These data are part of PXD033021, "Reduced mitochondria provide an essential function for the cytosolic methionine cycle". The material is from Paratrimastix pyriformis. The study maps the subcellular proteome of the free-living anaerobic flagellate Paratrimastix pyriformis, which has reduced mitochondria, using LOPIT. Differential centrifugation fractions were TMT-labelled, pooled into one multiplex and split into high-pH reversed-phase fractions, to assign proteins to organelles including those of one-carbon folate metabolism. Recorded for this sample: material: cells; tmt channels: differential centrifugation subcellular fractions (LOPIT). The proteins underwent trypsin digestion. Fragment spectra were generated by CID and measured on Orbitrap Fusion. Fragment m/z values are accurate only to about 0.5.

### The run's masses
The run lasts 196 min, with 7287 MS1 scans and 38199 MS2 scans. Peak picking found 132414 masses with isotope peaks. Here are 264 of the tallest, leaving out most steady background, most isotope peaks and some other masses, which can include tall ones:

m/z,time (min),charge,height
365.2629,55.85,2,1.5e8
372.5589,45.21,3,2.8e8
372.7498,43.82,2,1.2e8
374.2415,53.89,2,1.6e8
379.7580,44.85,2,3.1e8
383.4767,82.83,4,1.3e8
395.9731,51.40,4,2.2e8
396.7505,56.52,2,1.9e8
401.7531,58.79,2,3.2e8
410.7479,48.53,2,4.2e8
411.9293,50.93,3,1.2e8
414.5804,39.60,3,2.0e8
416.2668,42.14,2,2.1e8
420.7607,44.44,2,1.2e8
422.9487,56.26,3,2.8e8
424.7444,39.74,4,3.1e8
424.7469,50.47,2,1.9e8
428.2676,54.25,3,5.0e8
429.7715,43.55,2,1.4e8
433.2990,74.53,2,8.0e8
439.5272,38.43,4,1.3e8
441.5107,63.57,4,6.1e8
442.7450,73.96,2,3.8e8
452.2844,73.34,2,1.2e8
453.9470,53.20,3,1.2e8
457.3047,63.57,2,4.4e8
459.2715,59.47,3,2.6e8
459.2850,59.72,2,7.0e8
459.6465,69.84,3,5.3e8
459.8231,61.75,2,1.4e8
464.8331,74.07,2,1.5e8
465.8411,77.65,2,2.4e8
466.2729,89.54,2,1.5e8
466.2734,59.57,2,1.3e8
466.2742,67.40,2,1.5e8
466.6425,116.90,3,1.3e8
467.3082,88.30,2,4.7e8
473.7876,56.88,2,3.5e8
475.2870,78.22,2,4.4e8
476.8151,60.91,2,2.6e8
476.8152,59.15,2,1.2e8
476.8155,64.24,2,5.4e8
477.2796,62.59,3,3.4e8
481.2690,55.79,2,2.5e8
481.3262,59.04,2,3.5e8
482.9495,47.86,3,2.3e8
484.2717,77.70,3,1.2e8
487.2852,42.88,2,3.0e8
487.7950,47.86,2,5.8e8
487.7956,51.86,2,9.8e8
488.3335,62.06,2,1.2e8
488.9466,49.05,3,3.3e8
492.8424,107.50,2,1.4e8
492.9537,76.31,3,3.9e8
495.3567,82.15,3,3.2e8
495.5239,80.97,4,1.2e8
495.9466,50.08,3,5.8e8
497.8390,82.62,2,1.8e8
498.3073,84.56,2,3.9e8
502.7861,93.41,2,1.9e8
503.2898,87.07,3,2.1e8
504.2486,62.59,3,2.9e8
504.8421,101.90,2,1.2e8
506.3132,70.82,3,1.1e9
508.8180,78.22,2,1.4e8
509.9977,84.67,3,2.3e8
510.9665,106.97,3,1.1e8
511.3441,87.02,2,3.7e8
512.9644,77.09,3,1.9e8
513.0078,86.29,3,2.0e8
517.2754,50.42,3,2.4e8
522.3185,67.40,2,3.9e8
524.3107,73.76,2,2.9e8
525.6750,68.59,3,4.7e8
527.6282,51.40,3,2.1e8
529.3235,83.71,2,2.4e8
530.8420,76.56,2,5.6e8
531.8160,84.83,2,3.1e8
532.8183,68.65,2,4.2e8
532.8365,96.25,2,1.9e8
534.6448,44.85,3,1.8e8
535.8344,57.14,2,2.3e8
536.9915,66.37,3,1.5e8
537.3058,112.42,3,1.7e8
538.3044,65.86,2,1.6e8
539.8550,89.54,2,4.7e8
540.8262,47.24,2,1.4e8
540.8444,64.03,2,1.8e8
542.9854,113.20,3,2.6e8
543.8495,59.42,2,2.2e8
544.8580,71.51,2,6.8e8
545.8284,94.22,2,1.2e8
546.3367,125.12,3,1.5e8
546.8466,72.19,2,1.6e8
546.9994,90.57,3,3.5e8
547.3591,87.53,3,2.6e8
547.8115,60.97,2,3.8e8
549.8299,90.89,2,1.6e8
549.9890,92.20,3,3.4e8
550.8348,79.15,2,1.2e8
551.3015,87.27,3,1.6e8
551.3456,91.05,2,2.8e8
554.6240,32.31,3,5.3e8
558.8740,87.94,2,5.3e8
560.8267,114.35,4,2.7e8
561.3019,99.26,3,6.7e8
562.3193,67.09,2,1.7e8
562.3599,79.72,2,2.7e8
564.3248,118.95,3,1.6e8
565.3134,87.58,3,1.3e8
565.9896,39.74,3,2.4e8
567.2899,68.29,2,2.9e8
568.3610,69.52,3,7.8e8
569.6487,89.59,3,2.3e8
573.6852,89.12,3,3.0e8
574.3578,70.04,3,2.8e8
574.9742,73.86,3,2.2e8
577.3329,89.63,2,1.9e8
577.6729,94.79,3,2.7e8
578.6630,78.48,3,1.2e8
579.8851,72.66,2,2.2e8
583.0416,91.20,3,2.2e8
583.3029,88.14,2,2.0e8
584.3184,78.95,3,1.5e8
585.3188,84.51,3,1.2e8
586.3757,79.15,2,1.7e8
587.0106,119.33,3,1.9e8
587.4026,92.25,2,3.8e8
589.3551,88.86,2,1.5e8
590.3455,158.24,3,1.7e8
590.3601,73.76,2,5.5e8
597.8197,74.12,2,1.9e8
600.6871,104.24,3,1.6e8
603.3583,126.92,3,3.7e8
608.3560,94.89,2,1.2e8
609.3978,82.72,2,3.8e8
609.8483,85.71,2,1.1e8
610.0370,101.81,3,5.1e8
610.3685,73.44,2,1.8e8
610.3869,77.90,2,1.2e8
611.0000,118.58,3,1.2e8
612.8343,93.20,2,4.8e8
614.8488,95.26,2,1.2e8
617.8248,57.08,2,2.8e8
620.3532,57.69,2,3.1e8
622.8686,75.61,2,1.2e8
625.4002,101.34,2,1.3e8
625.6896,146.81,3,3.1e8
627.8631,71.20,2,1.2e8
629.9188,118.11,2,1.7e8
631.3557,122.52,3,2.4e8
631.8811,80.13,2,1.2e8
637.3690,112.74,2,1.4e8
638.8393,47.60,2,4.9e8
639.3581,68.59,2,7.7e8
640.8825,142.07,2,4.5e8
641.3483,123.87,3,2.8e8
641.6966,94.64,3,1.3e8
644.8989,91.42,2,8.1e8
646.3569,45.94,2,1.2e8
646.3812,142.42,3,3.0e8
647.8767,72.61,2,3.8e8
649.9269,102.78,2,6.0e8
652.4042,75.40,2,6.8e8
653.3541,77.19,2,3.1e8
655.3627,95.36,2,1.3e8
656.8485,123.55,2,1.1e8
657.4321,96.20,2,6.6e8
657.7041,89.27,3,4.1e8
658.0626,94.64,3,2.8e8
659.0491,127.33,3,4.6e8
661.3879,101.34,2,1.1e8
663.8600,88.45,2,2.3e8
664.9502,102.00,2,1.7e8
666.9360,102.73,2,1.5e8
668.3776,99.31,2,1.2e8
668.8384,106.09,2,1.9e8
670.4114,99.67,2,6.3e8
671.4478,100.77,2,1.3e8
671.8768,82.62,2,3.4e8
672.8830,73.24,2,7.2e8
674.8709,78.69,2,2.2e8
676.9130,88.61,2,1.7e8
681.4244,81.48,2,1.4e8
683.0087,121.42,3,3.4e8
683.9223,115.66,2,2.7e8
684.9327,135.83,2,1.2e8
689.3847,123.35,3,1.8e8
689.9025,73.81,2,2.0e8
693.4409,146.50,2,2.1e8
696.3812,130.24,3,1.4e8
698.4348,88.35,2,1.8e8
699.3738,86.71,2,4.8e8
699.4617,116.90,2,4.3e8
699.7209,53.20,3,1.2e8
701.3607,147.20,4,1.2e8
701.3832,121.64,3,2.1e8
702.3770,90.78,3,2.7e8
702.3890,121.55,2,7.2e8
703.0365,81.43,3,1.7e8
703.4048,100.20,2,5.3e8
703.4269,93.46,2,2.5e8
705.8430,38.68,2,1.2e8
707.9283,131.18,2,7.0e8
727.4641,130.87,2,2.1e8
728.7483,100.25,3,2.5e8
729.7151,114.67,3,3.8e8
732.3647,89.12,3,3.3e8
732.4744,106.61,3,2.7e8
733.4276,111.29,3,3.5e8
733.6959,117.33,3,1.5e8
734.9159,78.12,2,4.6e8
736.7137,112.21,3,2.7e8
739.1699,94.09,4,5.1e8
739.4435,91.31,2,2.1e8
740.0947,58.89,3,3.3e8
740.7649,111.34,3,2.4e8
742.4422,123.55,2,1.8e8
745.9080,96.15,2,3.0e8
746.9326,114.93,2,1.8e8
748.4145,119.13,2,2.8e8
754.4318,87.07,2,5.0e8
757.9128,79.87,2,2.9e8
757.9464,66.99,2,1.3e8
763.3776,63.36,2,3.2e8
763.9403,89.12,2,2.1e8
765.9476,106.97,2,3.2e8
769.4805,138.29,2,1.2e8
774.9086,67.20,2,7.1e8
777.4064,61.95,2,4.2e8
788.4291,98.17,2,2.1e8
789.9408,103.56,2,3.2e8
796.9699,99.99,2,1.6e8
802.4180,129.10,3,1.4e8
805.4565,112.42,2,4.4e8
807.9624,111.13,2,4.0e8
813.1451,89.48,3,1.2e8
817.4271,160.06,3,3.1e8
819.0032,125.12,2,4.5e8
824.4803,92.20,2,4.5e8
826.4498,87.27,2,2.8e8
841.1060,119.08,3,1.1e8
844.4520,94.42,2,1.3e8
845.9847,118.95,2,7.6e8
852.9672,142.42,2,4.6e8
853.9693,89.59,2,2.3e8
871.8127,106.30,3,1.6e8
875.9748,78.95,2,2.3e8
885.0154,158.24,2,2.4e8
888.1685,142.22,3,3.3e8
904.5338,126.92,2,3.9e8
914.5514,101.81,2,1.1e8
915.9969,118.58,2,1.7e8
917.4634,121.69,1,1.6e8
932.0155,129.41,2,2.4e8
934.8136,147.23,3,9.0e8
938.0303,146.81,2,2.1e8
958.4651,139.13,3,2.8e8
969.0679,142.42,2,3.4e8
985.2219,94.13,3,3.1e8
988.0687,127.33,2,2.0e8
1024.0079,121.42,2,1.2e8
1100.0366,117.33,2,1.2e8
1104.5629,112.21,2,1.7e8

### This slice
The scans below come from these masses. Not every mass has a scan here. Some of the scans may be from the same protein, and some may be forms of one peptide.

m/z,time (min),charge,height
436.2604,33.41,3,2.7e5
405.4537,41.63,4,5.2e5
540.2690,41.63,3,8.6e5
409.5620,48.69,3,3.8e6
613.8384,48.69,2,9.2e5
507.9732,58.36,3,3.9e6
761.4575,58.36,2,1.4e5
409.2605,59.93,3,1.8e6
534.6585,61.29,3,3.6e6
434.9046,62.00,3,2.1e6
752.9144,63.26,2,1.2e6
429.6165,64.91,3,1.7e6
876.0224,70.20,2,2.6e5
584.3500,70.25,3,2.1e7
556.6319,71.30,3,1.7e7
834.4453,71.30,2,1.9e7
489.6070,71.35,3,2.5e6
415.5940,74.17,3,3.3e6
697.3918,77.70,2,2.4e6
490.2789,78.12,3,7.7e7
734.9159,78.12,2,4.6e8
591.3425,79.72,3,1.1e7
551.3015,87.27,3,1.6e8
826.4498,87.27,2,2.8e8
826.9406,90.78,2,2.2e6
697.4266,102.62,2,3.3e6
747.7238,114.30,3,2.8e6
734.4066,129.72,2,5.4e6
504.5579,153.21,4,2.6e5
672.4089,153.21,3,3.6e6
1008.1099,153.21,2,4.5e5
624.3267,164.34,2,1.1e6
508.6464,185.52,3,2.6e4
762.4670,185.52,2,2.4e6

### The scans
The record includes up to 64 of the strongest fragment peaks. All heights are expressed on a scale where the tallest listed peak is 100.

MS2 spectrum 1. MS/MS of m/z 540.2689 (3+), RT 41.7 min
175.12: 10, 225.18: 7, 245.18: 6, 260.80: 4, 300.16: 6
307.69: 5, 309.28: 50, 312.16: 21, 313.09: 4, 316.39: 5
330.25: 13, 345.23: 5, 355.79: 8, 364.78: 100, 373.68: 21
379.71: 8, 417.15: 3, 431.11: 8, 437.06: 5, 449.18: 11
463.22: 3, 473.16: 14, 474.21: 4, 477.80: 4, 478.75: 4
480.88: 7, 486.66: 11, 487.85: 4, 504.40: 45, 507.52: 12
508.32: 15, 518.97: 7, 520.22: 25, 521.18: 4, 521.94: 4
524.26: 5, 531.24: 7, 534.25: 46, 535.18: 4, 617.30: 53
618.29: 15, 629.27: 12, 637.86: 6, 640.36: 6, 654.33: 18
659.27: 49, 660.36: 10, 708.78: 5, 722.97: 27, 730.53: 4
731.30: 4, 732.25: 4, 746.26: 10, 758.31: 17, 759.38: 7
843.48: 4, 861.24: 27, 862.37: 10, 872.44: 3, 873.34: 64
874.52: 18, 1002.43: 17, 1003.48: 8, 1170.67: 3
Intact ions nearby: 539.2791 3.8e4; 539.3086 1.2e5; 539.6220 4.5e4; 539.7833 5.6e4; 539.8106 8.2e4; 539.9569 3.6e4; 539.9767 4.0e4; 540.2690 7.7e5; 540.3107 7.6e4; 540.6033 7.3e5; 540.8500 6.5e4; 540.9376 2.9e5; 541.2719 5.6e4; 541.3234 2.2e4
Candidate peptides:
- (+229.16)-DQWVDEPAHHR | 99%
Fragment annotation: y1 = 175.12 | y3 2+ = 225.18 | y5 2+ = 309.28 | y2 = 312.16 | b3 2+ = 330.25 | b1 = 345.23 | y6-H2O 2+ = 364.78 | y6 2+ = 373.68 | b4 2+ = 379.71 | y7 2+ or y3-H2O = 431.11 | b5 2+ = 437.06 | y3 = 449.18 | b2 = 473.16 | b2 isotope = 474.21 | y8 2+ = 480.88 | y4 = 520.22 | y4 isotope = 521.18 | p-H2O 3+ = 534.25 | y5 = 617.30 | y5 isotope = 618.29 | y10-NH3 2+ or y10-H2O 2+ = 629.27 | y10 2+ = 637.86 | b9 2+ = 654.33 | b3 = 659.27 | b3 isotope = 660.36 | b10 2+ = 722.97 | y6 = 746.26 | b4 = 758.31 | b4 isotope = 759.38 | y7 = 861.24 | y7 isotope = 862.37 | b5 = 873.34 | b5 isotope = 874.52 | b6 = 1002.43 | b6 isotope = 1003.48

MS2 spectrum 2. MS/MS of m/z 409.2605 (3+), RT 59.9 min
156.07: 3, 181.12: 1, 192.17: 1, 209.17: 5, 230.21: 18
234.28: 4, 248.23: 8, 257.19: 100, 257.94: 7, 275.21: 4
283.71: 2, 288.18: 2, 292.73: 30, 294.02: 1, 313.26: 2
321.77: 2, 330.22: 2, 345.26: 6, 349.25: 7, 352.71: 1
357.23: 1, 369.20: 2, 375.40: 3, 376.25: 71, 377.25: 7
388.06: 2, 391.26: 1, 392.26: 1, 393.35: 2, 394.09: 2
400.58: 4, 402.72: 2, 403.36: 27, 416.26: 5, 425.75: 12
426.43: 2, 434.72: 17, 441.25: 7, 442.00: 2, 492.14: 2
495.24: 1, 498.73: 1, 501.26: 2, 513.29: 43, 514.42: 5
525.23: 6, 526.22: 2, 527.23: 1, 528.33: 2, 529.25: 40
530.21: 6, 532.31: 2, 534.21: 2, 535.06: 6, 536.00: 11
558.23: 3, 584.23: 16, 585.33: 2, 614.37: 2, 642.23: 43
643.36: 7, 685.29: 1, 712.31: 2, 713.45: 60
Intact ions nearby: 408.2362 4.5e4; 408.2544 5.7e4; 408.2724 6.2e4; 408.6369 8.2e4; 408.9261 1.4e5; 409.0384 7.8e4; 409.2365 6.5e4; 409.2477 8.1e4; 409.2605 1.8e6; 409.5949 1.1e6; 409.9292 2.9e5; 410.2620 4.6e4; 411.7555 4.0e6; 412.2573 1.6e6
Candidate peptides:
- (+229.16)-DALLAHK(+229.16) | 99%
Fragment annotation: y2 2+ = 257.19 | y3 2+ = 292.73 | b4 2+ = 321.77 | b1 = 345.26 | y4 2+ = 349.25 | y1 = 376.25 | y1 isotope = 377.25 | p-H2O 3+ = 403.36 | b2 = 416.26 | b6 2+ = 425.75 | y6 2+ = 441.25 | y2 = 513.29 | y2 isotope = 514.42 | b3 = 529.25 | b3 isotope = 530.21 | y3 = 584.23 | y3 isotope = 585.33 | b4 = 642.23 | b4 isotope = 643.36 | b5 = 713.45

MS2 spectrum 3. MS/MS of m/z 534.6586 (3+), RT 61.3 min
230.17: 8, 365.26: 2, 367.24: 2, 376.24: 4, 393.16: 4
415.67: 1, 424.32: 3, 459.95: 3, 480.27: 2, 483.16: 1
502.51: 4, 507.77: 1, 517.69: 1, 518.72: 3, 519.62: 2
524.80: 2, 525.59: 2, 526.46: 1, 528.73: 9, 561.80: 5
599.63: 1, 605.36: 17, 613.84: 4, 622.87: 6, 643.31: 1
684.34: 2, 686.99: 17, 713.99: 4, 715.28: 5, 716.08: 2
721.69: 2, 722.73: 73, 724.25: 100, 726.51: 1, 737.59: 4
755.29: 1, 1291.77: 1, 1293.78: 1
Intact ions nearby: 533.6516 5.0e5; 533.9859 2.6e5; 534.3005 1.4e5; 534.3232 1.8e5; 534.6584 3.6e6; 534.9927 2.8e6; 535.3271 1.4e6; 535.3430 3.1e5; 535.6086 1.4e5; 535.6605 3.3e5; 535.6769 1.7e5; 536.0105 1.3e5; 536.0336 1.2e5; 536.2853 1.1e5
Candidate peptides:
- (+229.16)-YSGFANK(+229.16)K(+229.16) | 99%
Fragment annotation: a1 = 365.26 | y1 = 376.24 | b1 = 393.16 | y3 2+ = 424.32 | y4 2+ = 459.95 | b2 = 480.27 | p-H2O 3+ = 528.73 | y6 2+ = 561.80 | b7 2+ = 613.84 | b4 = 684.34 | b5 = 755.29

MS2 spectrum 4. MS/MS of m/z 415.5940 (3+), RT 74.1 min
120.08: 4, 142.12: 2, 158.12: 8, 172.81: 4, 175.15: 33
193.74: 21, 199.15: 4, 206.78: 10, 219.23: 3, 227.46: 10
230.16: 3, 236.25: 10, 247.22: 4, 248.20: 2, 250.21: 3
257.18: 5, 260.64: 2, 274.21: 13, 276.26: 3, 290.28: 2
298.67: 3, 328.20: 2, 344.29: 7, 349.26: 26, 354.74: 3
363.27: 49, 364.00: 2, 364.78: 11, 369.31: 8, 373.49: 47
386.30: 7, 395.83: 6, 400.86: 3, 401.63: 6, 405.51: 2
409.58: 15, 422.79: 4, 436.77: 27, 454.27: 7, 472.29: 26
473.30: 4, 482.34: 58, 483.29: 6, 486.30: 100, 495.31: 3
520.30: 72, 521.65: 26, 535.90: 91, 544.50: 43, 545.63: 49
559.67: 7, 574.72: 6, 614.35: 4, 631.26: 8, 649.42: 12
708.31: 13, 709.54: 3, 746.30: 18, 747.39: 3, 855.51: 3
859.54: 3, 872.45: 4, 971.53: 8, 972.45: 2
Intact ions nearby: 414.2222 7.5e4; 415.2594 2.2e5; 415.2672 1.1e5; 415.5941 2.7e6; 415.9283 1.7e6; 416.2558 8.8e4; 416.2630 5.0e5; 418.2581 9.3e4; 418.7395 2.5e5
Candidate peptides:
- (+229.16)-RIPEFVVR | 99%
Fragment annotation: imm. F = 120.08 | y1-NH3 = 158.12 | y1 = 175.15 | b1 2+ = 193.74 | b2 2+ = 250.21 | y2-NH3 = 257.18 | y2 = 274.21 | b4 2+ = 363.27 | y6-H2O 2+ = 364.78 | y6 2+ or y3 = 373.49 | b1 = 386.30 | p-H2O 3+ = 409.58 | b5 2+ = 436.77 | b2-NH3 = 482.34 | b2-NH3 isotope = 483.29 | b6 2+ = 486.30 | y4 = 520.30 | b7 2+ = 535.90 | y5 = 649.42 | y6 = 746.30 | y6 isotope = 747.39 | b5-NH3 = 855.51 | y7 = 859.54 | b5 = 872.45 | b6 = 971.53 | b6 isotope = 972.45

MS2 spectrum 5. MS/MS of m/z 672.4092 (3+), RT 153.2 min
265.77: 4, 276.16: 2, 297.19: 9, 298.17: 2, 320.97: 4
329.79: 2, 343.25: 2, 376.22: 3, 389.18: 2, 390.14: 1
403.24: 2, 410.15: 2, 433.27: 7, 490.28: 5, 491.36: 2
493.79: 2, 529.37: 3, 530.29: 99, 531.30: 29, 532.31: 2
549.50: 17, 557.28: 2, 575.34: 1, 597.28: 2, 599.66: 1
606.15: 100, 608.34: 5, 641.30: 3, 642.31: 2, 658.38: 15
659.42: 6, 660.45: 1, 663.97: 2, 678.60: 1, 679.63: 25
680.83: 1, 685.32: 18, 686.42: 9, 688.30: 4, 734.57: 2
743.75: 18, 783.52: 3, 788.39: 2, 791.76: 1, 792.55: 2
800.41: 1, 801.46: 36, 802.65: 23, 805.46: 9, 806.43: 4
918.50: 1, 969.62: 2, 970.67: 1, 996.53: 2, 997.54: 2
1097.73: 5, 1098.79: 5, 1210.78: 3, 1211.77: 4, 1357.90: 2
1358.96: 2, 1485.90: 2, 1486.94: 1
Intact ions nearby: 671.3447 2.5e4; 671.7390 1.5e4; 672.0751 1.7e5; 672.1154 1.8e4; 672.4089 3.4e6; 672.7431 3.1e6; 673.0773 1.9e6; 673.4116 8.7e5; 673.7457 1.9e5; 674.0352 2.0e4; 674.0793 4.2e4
Candidate peptides:
- (+229.16)-LFPTLPAQLFQPGK(+229.16) | 99%
Fragment annotation: y3 2+ = 265.77 | y1 = 376.22 | y2 = 433.27 | b2 = 490.28 | b2 isotope = 491.36 | y3 = 530.29 | y3 isotope = 531.30 | b8 2+ = 549.50 | b9 2+ = 606.15 | y9 2+ = 608.34 | y4-NH3 = 641.30 | y4-NH3 isotope = 642.31 | y4 = 658.38 | y4 isotope = 659.42 | b10 2+ = 679.63 | b4 = 688.30 | b11 2+ = 743.75 | b5 = 801.46 | b5 isotope = 802.65 | y5 = 805.46 | y5 isotope = 806.43 | b8 = 1097.73 | b9 = 1210.78

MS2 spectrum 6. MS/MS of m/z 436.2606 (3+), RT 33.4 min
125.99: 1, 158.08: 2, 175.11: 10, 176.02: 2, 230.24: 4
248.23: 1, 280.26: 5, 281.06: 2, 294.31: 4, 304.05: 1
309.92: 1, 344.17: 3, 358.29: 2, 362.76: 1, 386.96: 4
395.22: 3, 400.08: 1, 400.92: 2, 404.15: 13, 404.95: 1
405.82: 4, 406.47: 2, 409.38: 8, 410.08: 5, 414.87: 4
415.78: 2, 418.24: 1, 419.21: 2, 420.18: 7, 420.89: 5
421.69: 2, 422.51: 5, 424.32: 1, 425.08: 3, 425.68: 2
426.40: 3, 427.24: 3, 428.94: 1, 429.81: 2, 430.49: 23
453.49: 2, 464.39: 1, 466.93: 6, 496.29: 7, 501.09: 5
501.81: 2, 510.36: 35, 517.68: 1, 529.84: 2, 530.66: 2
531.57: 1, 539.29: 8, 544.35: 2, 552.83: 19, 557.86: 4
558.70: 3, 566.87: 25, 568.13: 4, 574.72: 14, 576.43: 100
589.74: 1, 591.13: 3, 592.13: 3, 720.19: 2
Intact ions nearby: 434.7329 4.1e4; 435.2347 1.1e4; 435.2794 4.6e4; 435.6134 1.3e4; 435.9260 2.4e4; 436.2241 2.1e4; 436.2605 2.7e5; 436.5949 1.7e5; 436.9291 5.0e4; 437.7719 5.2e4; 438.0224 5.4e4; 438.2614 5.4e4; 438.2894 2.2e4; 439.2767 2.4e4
Candidate peptides:
- (+229.16)-K(+229.16)QGC(+57.02)SIR | 80%
Fragment annotation: y1 = 175.11 | p-H2O 3+ = 430.49 | b4 2+ = 466.93 | b5 2+ = 510.36 | b6 2+ = 566.87

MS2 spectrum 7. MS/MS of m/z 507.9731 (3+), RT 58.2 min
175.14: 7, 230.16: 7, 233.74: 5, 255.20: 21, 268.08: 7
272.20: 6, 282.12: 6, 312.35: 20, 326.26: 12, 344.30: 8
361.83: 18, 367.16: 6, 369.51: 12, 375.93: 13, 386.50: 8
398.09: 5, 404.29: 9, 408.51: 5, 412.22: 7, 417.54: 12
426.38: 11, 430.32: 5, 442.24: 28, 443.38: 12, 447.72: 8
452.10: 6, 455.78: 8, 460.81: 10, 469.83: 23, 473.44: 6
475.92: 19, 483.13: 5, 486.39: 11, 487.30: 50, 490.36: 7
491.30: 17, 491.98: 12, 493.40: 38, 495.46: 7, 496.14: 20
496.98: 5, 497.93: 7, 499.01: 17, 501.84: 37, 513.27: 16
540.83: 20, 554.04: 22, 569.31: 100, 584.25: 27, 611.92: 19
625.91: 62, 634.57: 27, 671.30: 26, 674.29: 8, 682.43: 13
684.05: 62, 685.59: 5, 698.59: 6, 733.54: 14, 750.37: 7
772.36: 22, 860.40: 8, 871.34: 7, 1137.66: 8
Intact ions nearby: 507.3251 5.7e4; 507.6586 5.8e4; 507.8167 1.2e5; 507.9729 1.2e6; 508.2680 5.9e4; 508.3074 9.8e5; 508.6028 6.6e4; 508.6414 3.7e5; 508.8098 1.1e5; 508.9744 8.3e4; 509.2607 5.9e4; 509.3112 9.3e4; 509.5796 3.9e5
Candidate peptides:
- (+229.16)-RPPAVTSAAGLPR | 99%
Fragment annotation: y1 = 175.14 | y2 = 272.20 | b4 2+ = 326.26 | y3-H2O = 367.16 | b5 2+ = 375.93 | b6 2+ = 426.38 | y4 = 442.24 | b7-H2O 2+ = 460.81 | b7 2+ = 469.83 | b2 = 483.13 | y5-NH3 or b8-H2O 2+ = 496.14 | p-H2O 3+ = 501.84 | y5 = 513.27 | b9 2+ = 540.83 | b10 2+ or y12 2+ = 569.31 | y6 = 584.25 | b11 2+ = 625.91 | y7 = 671.30 | b12 2+ = 674.29 | b5 = 750.37 | y8 = 772.36 | y9 = 871.34 | b10 = 1137.66

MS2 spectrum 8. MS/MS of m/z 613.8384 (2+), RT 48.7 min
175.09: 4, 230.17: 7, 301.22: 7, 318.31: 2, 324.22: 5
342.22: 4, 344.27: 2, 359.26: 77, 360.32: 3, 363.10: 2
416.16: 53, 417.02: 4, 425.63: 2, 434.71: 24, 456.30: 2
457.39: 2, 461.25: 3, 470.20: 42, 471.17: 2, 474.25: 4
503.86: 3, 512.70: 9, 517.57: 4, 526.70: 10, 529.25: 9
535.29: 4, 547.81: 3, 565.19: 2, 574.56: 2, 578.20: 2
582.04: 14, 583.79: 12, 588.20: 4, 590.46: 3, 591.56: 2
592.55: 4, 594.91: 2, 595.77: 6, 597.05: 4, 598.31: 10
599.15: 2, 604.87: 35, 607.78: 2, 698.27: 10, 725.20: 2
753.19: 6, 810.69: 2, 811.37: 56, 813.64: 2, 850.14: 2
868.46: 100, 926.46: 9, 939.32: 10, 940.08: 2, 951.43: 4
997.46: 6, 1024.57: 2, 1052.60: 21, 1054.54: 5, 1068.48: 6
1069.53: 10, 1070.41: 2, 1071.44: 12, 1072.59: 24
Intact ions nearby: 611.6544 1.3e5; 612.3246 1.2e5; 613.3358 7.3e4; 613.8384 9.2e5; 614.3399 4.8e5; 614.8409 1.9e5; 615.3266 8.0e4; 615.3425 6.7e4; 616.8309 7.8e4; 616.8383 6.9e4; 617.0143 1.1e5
Candidate peptides:
- (+229.16)-ADLSHDAIR | 99%
Fragment annotation: y1 = 175.09 | b1 = 301.22 | y3-NH3 = 342.22 | y3 = 359.26 | y3 isotope = 360.32 | b2 = 416.16 | b2 isotope = 417.02 | b6 2+ = 434.71 | y4-H2O = 456.30 | b7 2+ = 470.20 | y4 = 474.25 | b8 2+ = 526.70 | b3 = 529.25 | b4-H2O = 598.31 | b4-H2O isotope = 599.15 | p-H2O 2+ = 604.87 | y6 = 698.27 | b5 = 753.19 | y7 = 811.37 | b6 = 868.46 | y8 = 926.46 | b7 = 939.32 | a8 = 1024.57 | b8 = 1052.60

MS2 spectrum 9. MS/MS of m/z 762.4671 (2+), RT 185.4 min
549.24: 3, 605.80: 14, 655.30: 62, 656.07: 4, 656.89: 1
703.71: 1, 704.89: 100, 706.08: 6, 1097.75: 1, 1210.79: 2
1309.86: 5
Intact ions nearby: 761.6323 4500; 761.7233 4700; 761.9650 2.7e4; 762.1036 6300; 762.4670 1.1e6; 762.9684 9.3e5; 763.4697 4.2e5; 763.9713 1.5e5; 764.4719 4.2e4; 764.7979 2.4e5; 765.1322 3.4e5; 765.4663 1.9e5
Candidate peptides:
- (+229.16)-IGAGLLEDVLVVP | 90%
Fragment annotation: b9 = 1097.75 | b10 = 1210.79 | b11 = 1309.86

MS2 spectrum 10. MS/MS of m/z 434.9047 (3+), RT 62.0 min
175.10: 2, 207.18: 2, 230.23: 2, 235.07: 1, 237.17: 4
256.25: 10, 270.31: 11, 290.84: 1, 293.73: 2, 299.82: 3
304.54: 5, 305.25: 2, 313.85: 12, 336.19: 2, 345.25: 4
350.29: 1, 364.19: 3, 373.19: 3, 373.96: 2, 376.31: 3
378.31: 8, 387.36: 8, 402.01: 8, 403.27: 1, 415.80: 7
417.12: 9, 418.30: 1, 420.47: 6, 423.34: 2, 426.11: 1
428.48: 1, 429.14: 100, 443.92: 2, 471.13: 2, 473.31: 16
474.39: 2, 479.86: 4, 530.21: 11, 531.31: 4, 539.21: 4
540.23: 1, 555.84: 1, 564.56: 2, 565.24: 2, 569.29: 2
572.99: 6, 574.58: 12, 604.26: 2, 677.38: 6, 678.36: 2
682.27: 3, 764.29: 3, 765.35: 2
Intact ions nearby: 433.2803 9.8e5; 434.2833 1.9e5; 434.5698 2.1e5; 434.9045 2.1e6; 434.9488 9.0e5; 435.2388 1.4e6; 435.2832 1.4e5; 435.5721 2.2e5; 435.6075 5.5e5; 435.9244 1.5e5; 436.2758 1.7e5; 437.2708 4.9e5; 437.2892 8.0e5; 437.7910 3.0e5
Candidate peptides:
- (+229.16)-DGHSFLIER | 99%
Fragment annotation: b3 2+ = 270.31 | b4 2+ = 313.85 | b1 = 345.25 | b5-H2O 2+ = 378.31 | b5 2+ = 387.36 | b2 = 402.01 | y3 = 417.12 | y3 isotope = 418.30 | p-H2O 3+ = 429.14 | b6 2+ = 443.92 | y8 2+ = 479.86 | y4 = 530.21 | y4 isotope = 531.31 | b3 = 539.21 | b3 isotope = 540.23 | y5 = 677.38 | y5 isotope = 678.36 | y6 = 764.29 | y6 isotope = 765.35

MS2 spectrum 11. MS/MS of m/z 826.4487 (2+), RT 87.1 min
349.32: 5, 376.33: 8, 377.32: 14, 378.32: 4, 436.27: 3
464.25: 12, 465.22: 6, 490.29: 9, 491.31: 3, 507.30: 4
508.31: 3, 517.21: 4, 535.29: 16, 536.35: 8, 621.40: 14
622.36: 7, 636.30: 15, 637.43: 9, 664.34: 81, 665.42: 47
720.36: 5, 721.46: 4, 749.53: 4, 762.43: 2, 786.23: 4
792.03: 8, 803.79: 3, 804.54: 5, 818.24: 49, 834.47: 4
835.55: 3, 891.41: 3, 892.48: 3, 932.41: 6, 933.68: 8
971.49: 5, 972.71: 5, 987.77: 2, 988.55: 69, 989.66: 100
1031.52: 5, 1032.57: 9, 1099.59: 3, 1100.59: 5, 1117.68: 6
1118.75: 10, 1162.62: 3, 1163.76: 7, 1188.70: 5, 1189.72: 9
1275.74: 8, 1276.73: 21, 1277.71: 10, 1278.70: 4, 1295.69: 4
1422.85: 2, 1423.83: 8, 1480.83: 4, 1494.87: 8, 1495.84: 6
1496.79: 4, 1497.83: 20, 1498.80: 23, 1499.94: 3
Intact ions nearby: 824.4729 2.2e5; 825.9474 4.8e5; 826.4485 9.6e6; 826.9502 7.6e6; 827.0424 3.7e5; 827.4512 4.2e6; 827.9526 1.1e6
Candidate peptides:
- (+229.16)-FSAEPGNVMNK(+229.16) | 99%
Fragment annotation: a1 = 349.32 | y1 = 376.33 | b1 = 377.32 | b1 isotope = 378.32 | a2 = 436.27 | b2 = 464.25 | y2 = 490.29 | y2 isotope = 491.31 | a3 = 507.30 | b3-H2O = 517.21 | b3 = 535.29 | y3 = 621.40 | y3 isotope = 622.36 | a4 = 636.30 | b4 = 664.34 | y4 = 720.36 | y5 = 834.47 | y6 = 891.41 | b7 = 932.41 | y7-NH3 = 971.49 | y7 = 988.55 | b8 = 1031.52 | y8-H2O = 1099.59 | y8-NH3 = 1100.59 | y8 = 1117.68 | b9 = 1162.62 | y9 = 1188.70 | y10 = 1275.74 | b10 = 1276.73 | b10 isotope = 1277.71

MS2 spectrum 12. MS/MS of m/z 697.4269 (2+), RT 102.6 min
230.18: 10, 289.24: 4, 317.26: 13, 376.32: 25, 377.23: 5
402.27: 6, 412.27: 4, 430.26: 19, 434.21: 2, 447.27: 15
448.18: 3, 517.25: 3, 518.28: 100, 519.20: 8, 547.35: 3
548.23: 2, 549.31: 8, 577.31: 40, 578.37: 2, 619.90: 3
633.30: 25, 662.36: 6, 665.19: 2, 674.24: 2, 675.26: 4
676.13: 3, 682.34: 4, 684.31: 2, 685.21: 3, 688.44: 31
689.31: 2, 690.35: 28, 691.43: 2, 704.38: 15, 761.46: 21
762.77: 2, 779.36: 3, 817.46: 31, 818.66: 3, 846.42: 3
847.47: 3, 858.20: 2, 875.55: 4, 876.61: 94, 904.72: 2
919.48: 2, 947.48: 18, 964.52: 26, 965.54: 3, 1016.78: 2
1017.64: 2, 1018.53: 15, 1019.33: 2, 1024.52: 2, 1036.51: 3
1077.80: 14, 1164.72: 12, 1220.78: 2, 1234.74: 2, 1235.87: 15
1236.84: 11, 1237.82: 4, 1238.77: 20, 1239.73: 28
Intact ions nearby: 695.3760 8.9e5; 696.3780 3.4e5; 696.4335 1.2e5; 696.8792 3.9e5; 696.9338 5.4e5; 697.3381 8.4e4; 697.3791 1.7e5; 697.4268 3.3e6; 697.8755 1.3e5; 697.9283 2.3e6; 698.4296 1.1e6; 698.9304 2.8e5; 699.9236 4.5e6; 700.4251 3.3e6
Candidate peptides:
- (+229.16)-SLFLADAAK(+229.16) | 99%
Fragment annotation: a1 = 289.24 | b1 or y4 2+ = 317.26 | y1 = 376.32 | y1 isotope = 377.23 | a2 = 402.27 | b2-H2O = 412.27 | b2 = 430.26 | y2 = 447.27 | y2 isotope = 448.18 | y3 = 518.28 | y3 isotope = 519.20 | a3 = 549.31 | b3 = 577.31 | b3 isotope = 578.37 | y4 = 633.30 | a4 = 662.36 | p-H2O 2+ = 688.44 | b4 = 690.35 | b4 isotope = 691.43 | y5 = 704.38 | b5 = 761.46 | y6 = 817.46 | b6 = 876.61 | a7 = 919.48 | b7 = 947.48 | y7 = 964.52 | y7 isotope = 965.54 | b8 = 1018.53 | b8 isotope = 1019.33 | y8 = 1077.80

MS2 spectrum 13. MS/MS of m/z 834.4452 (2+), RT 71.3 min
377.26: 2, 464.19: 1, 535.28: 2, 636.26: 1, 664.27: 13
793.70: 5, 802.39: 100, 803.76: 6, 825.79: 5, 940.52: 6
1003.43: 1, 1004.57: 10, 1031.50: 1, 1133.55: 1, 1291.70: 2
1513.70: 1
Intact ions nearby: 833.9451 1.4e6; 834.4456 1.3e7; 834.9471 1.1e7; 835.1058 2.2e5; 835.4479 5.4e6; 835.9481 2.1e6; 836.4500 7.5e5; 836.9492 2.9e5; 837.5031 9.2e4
Against scan 11, this peptide measures about 15.99 Da heavier. Shared peaks include scan 11's b1, b2, b3, b4 and b8. Moved by the same mass: scan 11's y7 to 1004.57, y8 to 1133.55.
Candidate peptides:
- (+229.16)-FSAEPGNVM(+15.99)NK(+229.16) | 99%
Fragment annotation: b1 = 377.26 | b2 = 464.19 | b3 = 535.28 | b4 = 664.27 | y7 = 1004.57 | b8 = 1031.50 | y8 = 1133.55

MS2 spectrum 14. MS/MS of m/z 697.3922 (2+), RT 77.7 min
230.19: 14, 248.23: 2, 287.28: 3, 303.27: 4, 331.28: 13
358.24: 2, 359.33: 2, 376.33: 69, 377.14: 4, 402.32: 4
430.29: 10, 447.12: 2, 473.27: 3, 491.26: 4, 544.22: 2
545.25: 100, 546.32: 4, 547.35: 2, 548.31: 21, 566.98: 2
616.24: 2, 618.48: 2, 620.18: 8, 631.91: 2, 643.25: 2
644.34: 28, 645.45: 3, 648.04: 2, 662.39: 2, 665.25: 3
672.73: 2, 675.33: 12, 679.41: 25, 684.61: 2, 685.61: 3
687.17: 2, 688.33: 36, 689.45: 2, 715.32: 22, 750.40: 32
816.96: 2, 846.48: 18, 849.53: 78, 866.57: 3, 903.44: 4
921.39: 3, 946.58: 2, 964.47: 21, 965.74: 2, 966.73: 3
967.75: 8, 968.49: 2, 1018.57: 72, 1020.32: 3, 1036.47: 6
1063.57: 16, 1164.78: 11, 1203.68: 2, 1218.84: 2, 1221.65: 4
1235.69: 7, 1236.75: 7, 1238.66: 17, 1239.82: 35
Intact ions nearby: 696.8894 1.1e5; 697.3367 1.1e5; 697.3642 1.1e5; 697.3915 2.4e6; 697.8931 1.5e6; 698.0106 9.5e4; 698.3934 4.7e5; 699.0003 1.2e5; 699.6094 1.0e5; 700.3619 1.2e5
Candidate peptides:
- (+229.16)-TVDVAMGDK(+229.16) | 99%
Fragment annotation: a1 = 303.27 | b1 = 331.28 | y1-H2O = 358.24 | y1 = 376.33 | y1 isotope = 377.14 | a2 = 402.32 | b2 = 430.29 | y2-H2O = 473.27 | y2 = 491.26 | b3 = 545.25 | b3 isotope = 546.32 | y3 = 548.31 | b4 = 644.34 | b4 isotope = 645.45 | y4 = 679.41 | p-H2O 2+ = 688.33 | b5 = 715.32 | y5 = 750.40 | b6 = 846.48 | y6 = 849.53 | b7 = 903.44 | y7-H2O = 946.58 | y7 = 964.47 | b8 = 1018.57 | y8 = 1063.57

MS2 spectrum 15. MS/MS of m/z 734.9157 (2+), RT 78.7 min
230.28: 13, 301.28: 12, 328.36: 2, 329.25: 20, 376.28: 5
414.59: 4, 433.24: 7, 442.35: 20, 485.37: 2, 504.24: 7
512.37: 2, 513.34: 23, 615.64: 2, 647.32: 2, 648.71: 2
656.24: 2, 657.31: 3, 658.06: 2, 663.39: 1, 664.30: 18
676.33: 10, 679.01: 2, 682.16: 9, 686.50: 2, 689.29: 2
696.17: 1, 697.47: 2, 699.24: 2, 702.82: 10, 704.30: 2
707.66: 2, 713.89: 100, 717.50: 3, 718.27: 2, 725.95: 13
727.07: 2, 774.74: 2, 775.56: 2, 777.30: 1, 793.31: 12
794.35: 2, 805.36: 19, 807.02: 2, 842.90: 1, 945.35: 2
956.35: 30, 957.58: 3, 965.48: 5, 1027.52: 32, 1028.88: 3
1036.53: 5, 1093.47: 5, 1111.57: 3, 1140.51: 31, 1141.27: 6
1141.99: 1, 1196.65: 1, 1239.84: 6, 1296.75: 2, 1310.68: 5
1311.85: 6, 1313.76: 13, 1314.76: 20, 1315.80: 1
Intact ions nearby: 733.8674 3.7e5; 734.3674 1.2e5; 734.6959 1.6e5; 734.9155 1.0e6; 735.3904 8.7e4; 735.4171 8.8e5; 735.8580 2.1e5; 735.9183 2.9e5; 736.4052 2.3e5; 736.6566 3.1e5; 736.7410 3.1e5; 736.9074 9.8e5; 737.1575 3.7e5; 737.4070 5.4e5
Candidate peptides:
- (+229.16)-VIAYEC(+57.02)AGK(+229.16) | 99%
Fragment annotation: a1 = 301.28 | b1 = 329.25 | y1 = 376.28 | y2 = 433.24 | b2 = 442.35 | a3 = 485.37 | y3 = 504.24 | b3 = 513.34 | y4-NH3 = 647.32 | y4 = 664.30 | b4 = 676.33 | p-H2O 2+ = 725.95 | y5 = 793.31 | y5 isotope = 794.35 | b5 = 805.36 | y6 = 956.35 | b6 = 965.48 | y7 = 1027.52 | b7 = 1036.53 | b8 = 1093.47 | y8 = 1140.51

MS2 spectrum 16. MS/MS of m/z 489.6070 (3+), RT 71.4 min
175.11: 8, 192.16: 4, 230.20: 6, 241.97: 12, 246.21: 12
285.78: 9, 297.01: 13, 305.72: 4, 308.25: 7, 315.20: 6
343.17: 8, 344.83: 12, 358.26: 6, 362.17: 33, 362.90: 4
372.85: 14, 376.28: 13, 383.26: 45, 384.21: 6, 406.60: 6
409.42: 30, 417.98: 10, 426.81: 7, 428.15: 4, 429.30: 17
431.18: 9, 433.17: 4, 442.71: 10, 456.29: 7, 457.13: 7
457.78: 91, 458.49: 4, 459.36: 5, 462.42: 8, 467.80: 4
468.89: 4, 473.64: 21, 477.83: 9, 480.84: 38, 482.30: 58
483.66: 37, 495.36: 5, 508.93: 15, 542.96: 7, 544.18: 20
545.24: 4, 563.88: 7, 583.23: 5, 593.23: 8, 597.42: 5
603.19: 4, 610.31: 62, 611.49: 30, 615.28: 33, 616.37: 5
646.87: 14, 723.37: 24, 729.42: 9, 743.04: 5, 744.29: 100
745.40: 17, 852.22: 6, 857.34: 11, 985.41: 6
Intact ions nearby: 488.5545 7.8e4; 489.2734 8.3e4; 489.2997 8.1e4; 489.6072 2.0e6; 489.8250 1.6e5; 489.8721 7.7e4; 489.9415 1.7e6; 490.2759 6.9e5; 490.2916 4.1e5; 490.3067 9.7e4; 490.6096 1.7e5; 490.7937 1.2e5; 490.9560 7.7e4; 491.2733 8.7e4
Candidate peptides:
- (+229.16)-GAWAELQVHAR | 99%
Fragment annotation: y1 = 175.11 | y3 2+ = 192.16 | y6 3+ or y4 2+ = 241.97 | y2 = 246.21 | y5 2+ = 305.72 | b2 = 358.26 | y6 2+ = 362.17 | b5 2+ = 372.85 | y3 = 383.26 | y3 isotope = 384.21 | y7 2+ = 426.81 | b6 2+ = 429.30 | y8 2+ = 462.42 | y4 = 482.30 | p-H2O 3+ = 483.66 | b8 2+ = 542.96 | b3 = 544.18 | b3 isotope = 545.24 | y5 = 610.31 | b4 = 615.28 | b4 isotope = 616.37 | b10 2+ = 646.87 | y6 = 723.37 | b5 = 744.29 | b5 isotope = 745.40 | b6 = 857.34 | b7 = 985.41

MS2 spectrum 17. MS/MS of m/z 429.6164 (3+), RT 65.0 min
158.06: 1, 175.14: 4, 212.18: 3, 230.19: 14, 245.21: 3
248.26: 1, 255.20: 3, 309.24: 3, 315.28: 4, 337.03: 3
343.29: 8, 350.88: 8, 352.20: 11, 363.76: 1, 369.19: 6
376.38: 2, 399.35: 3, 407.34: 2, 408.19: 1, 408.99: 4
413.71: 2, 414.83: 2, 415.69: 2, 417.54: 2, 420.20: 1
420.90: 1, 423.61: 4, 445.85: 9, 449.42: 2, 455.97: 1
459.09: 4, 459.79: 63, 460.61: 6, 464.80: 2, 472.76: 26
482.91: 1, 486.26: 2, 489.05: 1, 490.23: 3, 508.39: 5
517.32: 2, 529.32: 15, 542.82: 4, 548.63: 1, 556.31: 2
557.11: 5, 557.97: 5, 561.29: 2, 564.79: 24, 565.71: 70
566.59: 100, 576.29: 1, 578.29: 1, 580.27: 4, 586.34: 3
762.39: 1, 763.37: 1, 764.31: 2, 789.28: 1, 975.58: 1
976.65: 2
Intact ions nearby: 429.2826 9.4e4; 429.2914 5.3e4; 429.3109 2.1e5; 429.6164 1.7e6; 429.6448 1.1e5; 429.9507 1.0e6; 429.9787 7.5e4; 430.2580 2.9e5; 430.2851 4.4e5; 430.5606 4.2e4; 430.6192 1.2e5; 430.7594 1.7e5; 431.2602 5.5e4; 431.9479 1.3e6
Candidate peptides:
- (+229.16)-IFAK(+229.16)PPR | 99%
Fragment annotation: y1 = 175.14 | y2-NH3 = 255.20 | a1 = 315.28 | b1 = 343.29 | y3-NH3 = 352.20 | y3 = 369.19 | y5 2+ = 399.35 | b4 2+ = 459.79 | y6 2+ = 472.76 | b2 = 490.23 | b5 2+ = 508.39 | b6 2+ = 557.11 | b3 = 561.29

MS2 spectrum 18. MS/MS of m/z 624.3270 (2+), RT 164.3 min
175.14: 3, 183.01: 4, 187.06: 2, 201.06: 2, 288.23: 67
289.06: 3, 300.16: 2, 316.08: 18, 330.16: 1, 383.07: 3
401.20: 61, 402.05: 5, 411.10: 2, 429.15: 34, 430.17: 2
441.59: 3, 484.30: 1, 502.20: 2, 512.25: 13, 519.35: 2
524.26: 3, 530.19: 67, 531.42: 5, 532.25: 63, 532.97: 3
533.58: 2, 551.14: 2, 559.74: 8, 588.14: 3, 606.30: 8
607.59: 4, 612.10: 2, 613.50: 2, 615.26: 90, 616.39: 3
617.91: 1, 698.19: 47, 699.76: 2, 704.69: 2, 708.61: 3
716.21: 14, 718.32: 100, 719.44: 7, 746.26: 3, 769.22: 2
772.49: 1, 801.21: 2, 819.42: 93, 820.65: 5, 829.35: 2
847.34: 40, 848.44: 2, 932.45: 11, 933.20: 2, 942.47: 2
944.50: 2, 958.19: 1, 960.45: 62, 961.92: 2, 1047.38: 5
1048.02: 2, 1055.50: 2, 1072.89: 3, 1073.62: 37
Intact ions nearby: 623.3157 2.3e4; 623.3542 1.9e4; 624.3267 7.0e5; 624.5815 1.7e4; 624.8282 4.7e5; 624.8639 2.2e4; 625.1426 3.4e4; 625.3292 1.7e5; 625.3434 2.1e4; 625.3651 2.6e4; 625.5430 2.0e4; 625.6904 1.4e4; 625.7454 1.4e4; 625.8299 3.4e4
Candidate peptides:
- (+42.01)-SADLTWMILR | 99%
Fragment annotation: y1 = 175.14 | b2-H2O = 183.01 | b2 = 201.06 | y2 = 288.23 | b3 = 316.08 | y3 = 401.20 | y3 isotope = 402.05 | b4 = 429.15 | b4 isotope = 430.17 | a5 = 502.20 | b5-H2O = 512.25 | y8 2+ = 524.26 | b5 = 530.19 | y4 = 532.25 | y9 2+ = 559.74 | p-H2O 2+ = 615.26 | b6-H2O = 698.19 | b6 = 716.21 | y5 = 718.32 | y5 isotope = 719.44 | y6 = 819.42 | b7-H2O = 829.35 | b7 = 847.34 | b7 isotope = 848.44 | y7 = 932.45 | b8 = 960.45 | y8 = 1047.38 | b9-H2O = 1055.50 | b9 = 1073.62

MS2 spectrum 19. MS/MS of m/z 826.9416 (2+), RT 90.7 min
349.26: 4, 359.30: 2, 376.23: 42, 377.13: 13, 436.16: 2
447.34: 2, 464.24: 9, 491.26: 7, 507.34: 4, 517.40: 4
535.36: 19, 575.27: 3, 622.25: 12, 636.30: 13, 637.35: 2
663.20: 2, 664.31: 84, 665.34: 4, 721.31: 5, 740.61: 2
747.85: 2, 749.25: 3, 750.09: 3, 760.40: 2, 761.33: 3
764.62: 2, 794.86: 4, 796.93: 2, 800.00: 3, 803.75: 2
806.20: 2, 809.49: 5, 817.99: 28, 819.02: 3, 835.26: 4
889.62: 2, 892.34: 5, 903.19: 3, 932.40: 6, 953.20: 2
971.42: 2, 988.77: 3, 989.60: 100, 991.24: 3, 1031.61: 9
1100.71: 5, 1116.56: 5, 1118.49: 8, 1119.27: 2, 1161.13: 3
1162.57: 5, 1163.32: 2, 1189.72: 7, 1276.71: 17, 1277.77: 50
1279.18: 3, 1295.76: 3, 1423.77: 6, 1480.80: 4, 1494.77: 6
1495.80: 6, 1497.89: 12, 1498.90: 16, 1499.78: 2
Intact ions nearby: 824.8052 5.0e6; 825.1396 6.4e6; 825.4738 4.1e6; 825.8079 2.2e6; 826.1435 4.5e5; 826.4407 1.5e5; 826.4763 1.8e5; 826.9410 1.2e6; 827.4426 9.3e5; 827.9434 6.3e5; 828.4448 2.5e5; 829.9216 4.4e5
Against scan 11, this peptide measures about 0.99 Da heavier. The peaks in common include scan 11's b2, b3, b4, b7, b8, b9 and y1.
Candidate peptides:
- (+229.16)-FSAEPGNVMN(+0.98)K(+229.16) | 99%
Fragment annotation: a1 = 349.26 | y1-NH3 = 359.30 | y1 = 376.23 | a2 = 436.16 | b2 = 464.24 | y2 = 491.26 | a3 = 507.34 | b3-H2O = 517.40 | b3 = 535.36 | y3 = 622.25 | a4 = 636.30 | b4 = 664.31 | b4 isotope = 665.34 | y4 = 721.31 | b5 = 761.33 | p-H2O 2+ = 817.99 | y6 = 892.34 | b7 = 932.40 | y7 = 989.60 | b8 = 1031.61 | y8 = 1118.49 | b9 = 1162.57 | y9 = 1189.72 | y10 = 1276.71 | b10 = 1277.77

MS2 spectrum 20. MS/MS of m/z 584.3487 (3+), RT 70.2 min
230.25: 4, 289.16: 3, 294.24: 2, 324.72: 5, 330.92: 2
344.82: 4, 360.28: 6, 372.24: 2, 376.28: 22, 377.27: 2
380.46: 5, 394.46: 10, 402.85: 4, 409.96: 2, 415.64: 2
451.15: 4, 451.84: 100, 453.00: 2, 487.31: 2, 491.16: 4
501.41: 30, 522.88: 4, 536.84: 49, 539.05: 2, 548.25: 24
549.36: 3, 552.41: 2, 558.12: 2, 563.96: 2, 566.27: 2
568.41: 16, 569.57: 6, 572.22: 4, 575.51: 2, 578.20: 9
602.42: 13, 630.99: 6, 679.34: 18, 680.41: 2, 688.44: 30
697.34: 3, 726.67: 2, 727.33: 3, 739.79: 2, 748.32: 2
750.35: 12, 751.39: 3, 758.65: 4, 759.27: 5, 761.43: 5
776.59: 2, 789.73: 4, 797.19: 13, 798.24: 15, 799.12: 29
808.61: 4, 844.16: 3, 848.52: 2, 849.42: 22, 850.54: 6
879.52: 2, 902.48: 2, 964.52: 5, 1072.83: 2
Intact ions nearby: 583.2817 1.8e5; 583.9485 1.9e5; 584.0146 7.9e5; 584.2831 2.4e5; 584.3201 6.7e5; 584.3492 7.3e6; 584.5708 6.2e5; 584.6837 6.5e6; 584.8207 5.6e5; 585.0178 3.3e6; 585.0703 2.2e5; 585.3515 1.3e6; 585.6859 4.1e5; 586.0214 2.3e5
Compared with scan 14, the neutral mass is about 357.25 Da heavier. Shared peaks include that scan's y1, y3, y4, y5, y6 and y7. Moved by the same mass: scan 14's b3 to 902.48 (b4 here).
Candidate peptides:
- (+229.16)-K(+229.16)TVDVAMGDK(+229.16) | 99%
Fragment annotation: b2 2+ = 344.82 | y1 = 376.28 | y1 isotope = 377.27 | b3 2+ = 394.46 | b4 2+ = 451.84 | b5 2+ = 501.41 | b6 2+ = 536.84 | y3 = 548.25 | y3 isotope = 549.36 | b7 2+ = 602.42 | b8 2+ = 630.99 | y4 = 679.34 | y4 isotope = 680.41 | b2 or b9 2+ = 688.44 | y5 = 750.35 | y5 isotope = 751.39 | y6 = 849.42 | y6 isotope = 850.54 | b4 = 902.48 | y7 = 964.52

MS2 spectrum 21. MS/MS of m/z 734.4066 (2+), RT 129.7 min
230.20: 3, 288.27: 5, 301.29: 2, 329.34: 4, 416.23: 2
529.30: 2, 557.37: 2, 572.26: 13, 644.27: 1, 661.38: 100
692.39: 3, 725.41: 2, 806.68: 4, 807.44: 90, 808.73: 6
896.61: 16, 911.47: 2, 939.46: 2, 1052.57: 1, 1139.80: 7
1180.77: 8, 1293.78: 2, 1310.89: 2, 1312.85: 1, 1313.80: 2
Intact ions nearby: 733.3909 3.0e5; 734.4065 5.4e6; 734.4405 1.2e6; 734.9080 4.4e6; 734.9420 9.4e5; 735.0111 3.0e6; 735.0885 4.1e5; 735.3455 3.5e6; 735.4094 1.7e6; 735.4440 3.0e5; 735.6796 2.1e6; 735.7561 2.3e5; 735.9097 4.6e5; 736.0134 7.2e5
Candidate peptides:
- (+229.16)-VSLYDPFELR | 99%
Fragment annotation: y2 = 288.27 | a1 = 301.29 | b1 = 329.34 | b2 = 416.23 | b3 = 529.30 | y5 = 661.38 | b4 = 692.39 | p-H2O 2+ = 725.41 | b5 = 807.44 | y9 = 1139.80 | b8 = 1180.77 | b9 = 1293.78

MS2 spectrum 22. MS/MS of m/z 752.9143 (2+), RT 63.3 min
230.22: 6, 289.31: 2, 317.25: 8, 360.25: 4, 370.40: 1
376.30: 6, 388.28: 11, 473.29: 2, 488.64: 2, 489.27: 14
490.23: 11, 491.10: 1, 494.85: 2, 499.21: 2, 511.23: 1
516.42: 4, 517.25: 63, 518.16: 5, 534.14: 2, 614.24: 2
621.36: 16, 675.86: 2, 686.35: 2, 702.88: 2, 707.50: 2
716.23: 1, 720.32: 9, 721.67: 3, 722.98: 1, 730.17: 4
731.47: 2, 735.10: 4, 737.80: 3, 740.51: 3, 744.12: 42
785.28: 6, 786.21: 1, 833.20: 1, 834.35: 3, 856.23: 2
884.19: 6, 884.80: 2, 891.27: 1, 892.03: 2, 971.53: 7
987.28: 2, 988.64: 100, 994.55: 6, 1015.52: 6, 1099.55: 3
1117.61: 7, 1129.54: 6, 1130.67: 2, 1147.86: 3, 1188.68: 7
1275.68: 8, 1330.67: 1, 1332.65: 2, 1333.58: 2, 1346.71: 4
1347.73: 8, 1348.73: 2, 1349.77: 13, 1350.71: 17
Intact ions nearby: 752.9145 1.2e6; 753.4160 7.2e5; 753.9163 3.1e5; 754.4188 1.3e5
Relative to scan 11, the neutral mass is about 147.07 Da lighter. Shared peaks include scan 11's y1, y3, y4, y5, y7, y8 and y9. Shifted by that mass: that scan's b2 to 317.25 (b1 here), b3 to 388.28 (b2 here), b4 to 517.25 (b3 here), b7 to 785.28 (b6 here), b9 to 1015.52 (b8 here).
Candidate peptides:
- (+229.16)-SAEPGNVMNK(+229.16) | 99%
Fragment annotation: b1 = 317.25 | a2 = 360.25 | y1 = 376.30 | b2 = 388.28 | a3 = 489.27 | y7 2+ = 494.85 | b3-H2O = 499.21 | b3 = 517.25 | b3 isotope = 518.16 | y3 = 621.36 | y4 = 720.32 | p-H2O 2+ = 744.12 | b6 = 785.28 | b6 isotope = 786.21 | y5 = 834.35 | y7-NH3 = 971.53 | y7 = 988.64 | b8 = 1015.52 | y8-H2O = 1099.55 | y8 = 1117.61 | b9 = 1129.54 | b9 isotope = 1130.67 | y9 = 1188.68

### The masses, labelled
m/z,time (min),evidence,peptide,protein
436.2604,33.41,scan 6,(+229.16)-K(+229.16)QGC(+57.02)SIR (uncertain),"Ribosomal protein L28 (A0ABQ8UG46), if the peptide is right"
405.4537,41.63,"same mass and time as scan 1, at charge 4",(+229.16)-DQWVDEPAHHR,Nucleolar RNA-associated family protein (A0ABQ8U1U5)
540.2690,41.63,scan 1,(+229.16)-DQWVDEPAHHR,Nucleolar RNA-associated family protein (A0ABQ8U1U5)
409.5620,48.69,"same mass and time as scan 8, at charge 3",(+229.16)-ADLSHDAIR,Ribosomal protein L28 (A0ABQ8UG46)
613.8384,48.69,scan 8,(+229.16)-ADLSHDAIR,Ribosomal protein L28 (A0ABQ8UG46)
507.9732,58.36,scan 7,(+229.16)-RPPAVTSAAGLPR,Nucleolar RNA-associated family protein (A0ABQ8U1U5)
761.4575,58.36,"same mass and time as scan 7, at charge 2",(+229.16)-RPPAVTSAAGLPR,Nucleolar RNA-associated family protein (A0ABQ8U1U5)
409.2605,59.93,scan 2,(+229.16)-DALLAHK(+229.16),tRNA pseudouridine(55) synthase (A0ABQ8UVR5)
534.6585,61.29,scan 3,(+229.16)-YSGFANK(+229.16)K(+229.16),Ribosomal protein L28 (A0ABQ8UG46)
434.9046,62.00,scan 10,(+229.16)-DGHSFLIER,Ribosomal protein L28 (A0ABQ8UG46)
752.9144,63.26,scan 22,(+229.16)-SAEPGNVMNK(+229.16),Ribosomal protein L28 (A0ABQ8UG46)
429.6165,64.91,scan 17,(+229.16)-IFAK(+229.16)PPR,tRNA pseudouridine(55) synthase (A0ABQ8UVR5)
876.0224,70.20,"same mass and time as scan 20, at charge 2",(+229.16)-K(+229.16)TVDVAMGDK(+229.16),Ribosomal protein L28 (A0ABQ8UG46)
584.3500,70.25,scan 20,(+229.16)-K(+229.16)TVDVAMGDK(+229.16),Ribosomal protein L28 (A0ABQ8UG46)
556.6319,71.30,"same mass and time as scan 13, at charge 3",(+229.16)-FSAEPGNVM(+15.99)NK(+229.16),Ribosomal protein L28 (A0ABQ8UG46)
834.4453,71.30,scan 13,(+229.16)-FSAEPGNVM(+15.99)NK(+229.16),Ribosomal protein L28 (A0ABQ8UG46)
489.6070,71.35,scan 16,(+229.16)-GAWAELQVHAR,Nucleolar RNA-associated family protein (A0ABQ8U1U5)
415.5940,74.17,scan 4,(+229.16)-RIPEFVVR,Nucleolar RNA-associated family protein (A0ABQ8U1U5)
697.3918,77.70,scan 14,(+229.16)-TVDVAMGDK(+229.16),Ribosomal protein L28 (A0ABQ8UG46)
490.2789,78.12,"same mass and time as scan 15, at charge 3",(+229.16)-VIAYEC(+57.02)AGK(+229.16),Ribosomal protein L28 (A0ABQ8UG46)
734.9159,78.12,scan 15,(+229.16)-VIAYEC(+57.02)AGK(+229.16),Ribosomal protein L28 (A0ABQ8UG46)
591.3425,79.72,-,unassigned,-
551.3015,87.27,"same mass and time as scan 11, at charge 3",(+229.16)-FSAEPGNVMNK(+229.16),Ribosomal protein L28 (A0ABQ8UG46)
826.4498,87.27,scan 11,(+229.16)-FSAEPGNVMNK(+229.16),Ribosomal protein L28 (A0ABQ8UG46)
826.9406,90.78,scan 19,(+229.16)-FSAEPGNVMN(+0.98)K(+229.16),Ribosomal protein L28 (A0ABQ8UG46)
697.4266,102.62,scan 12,(+229.16)-SLFLADAAK(+229.16),Nucleolar RNA-associated family protein (A0ABQ8U1U5)
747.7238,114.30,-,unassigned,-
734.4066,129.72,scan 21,(+229.16)-VSLYDPFELR,Nucleolar RNA-associated family protein (A0ABQ8U1U5)
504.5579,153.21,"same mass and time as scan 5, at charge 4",(+229.16)-LFPTLPAQLFQPGK(+229.16),Nucleolar RNA-associated family protein (A0ABQ8U1U5)
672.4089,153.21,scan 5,(+229.16)-LFPTLPAQLFQPGK(+229.16),Nucleolar RNA-associated family protein (A0ABQ8U1U5)
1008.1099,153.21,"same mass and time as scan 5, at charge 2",(+229.16)-LFPTLPAQLFQPGK(+229.16),Nucleolar RNA-associated family protein (A0ABQ8U1U5)
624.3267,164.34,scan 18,(+42.01)-SADLTWMILR,Ribosomal protein L28 (A0ABQ8UG46)
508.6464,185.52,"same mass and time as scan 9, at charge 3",(+229.16)-IGAGLLEDVLVVP,Nucleolar RNA-associated family protein (A0ABQ8U1U5)
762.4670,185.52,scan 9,(+229.16)-IGAGLLEDVLVVP,Nucleolar RNA-associated family protein (A0ABQ8U1U5)

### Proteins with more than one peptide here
- Scans 1, 4, 5, 7, 9, 12, 16 and 21: 8 peptides of Nucleolar RNA-associated family protein (PAPYR_12486, A0ABQ8U1U5). These scans cover residues 165-178, 422-432, 635-656, 807-814, 1014-1023, 1071-1081 and 1487-1499 of its 1499 residues.
- Scans 2 and 17: 2 peptides of tRNA pseudouridine(55) synthase (PAPYR_1511, A0ABQ8UVR5). These scans cover residues 422-435 of its 799 residues.
- Scans 3, 8, 10, 11, 13, 14, 15, 18, 19, 20 and 22: 9 peptides of Ribosomal protein L28 (PAPYR_7201, A0ABQ8UG46). These scans cover residues 2-20, 25-35, 40-56, 93-101 and 105-113 of its 130 residues. Scan 6 may belong here too.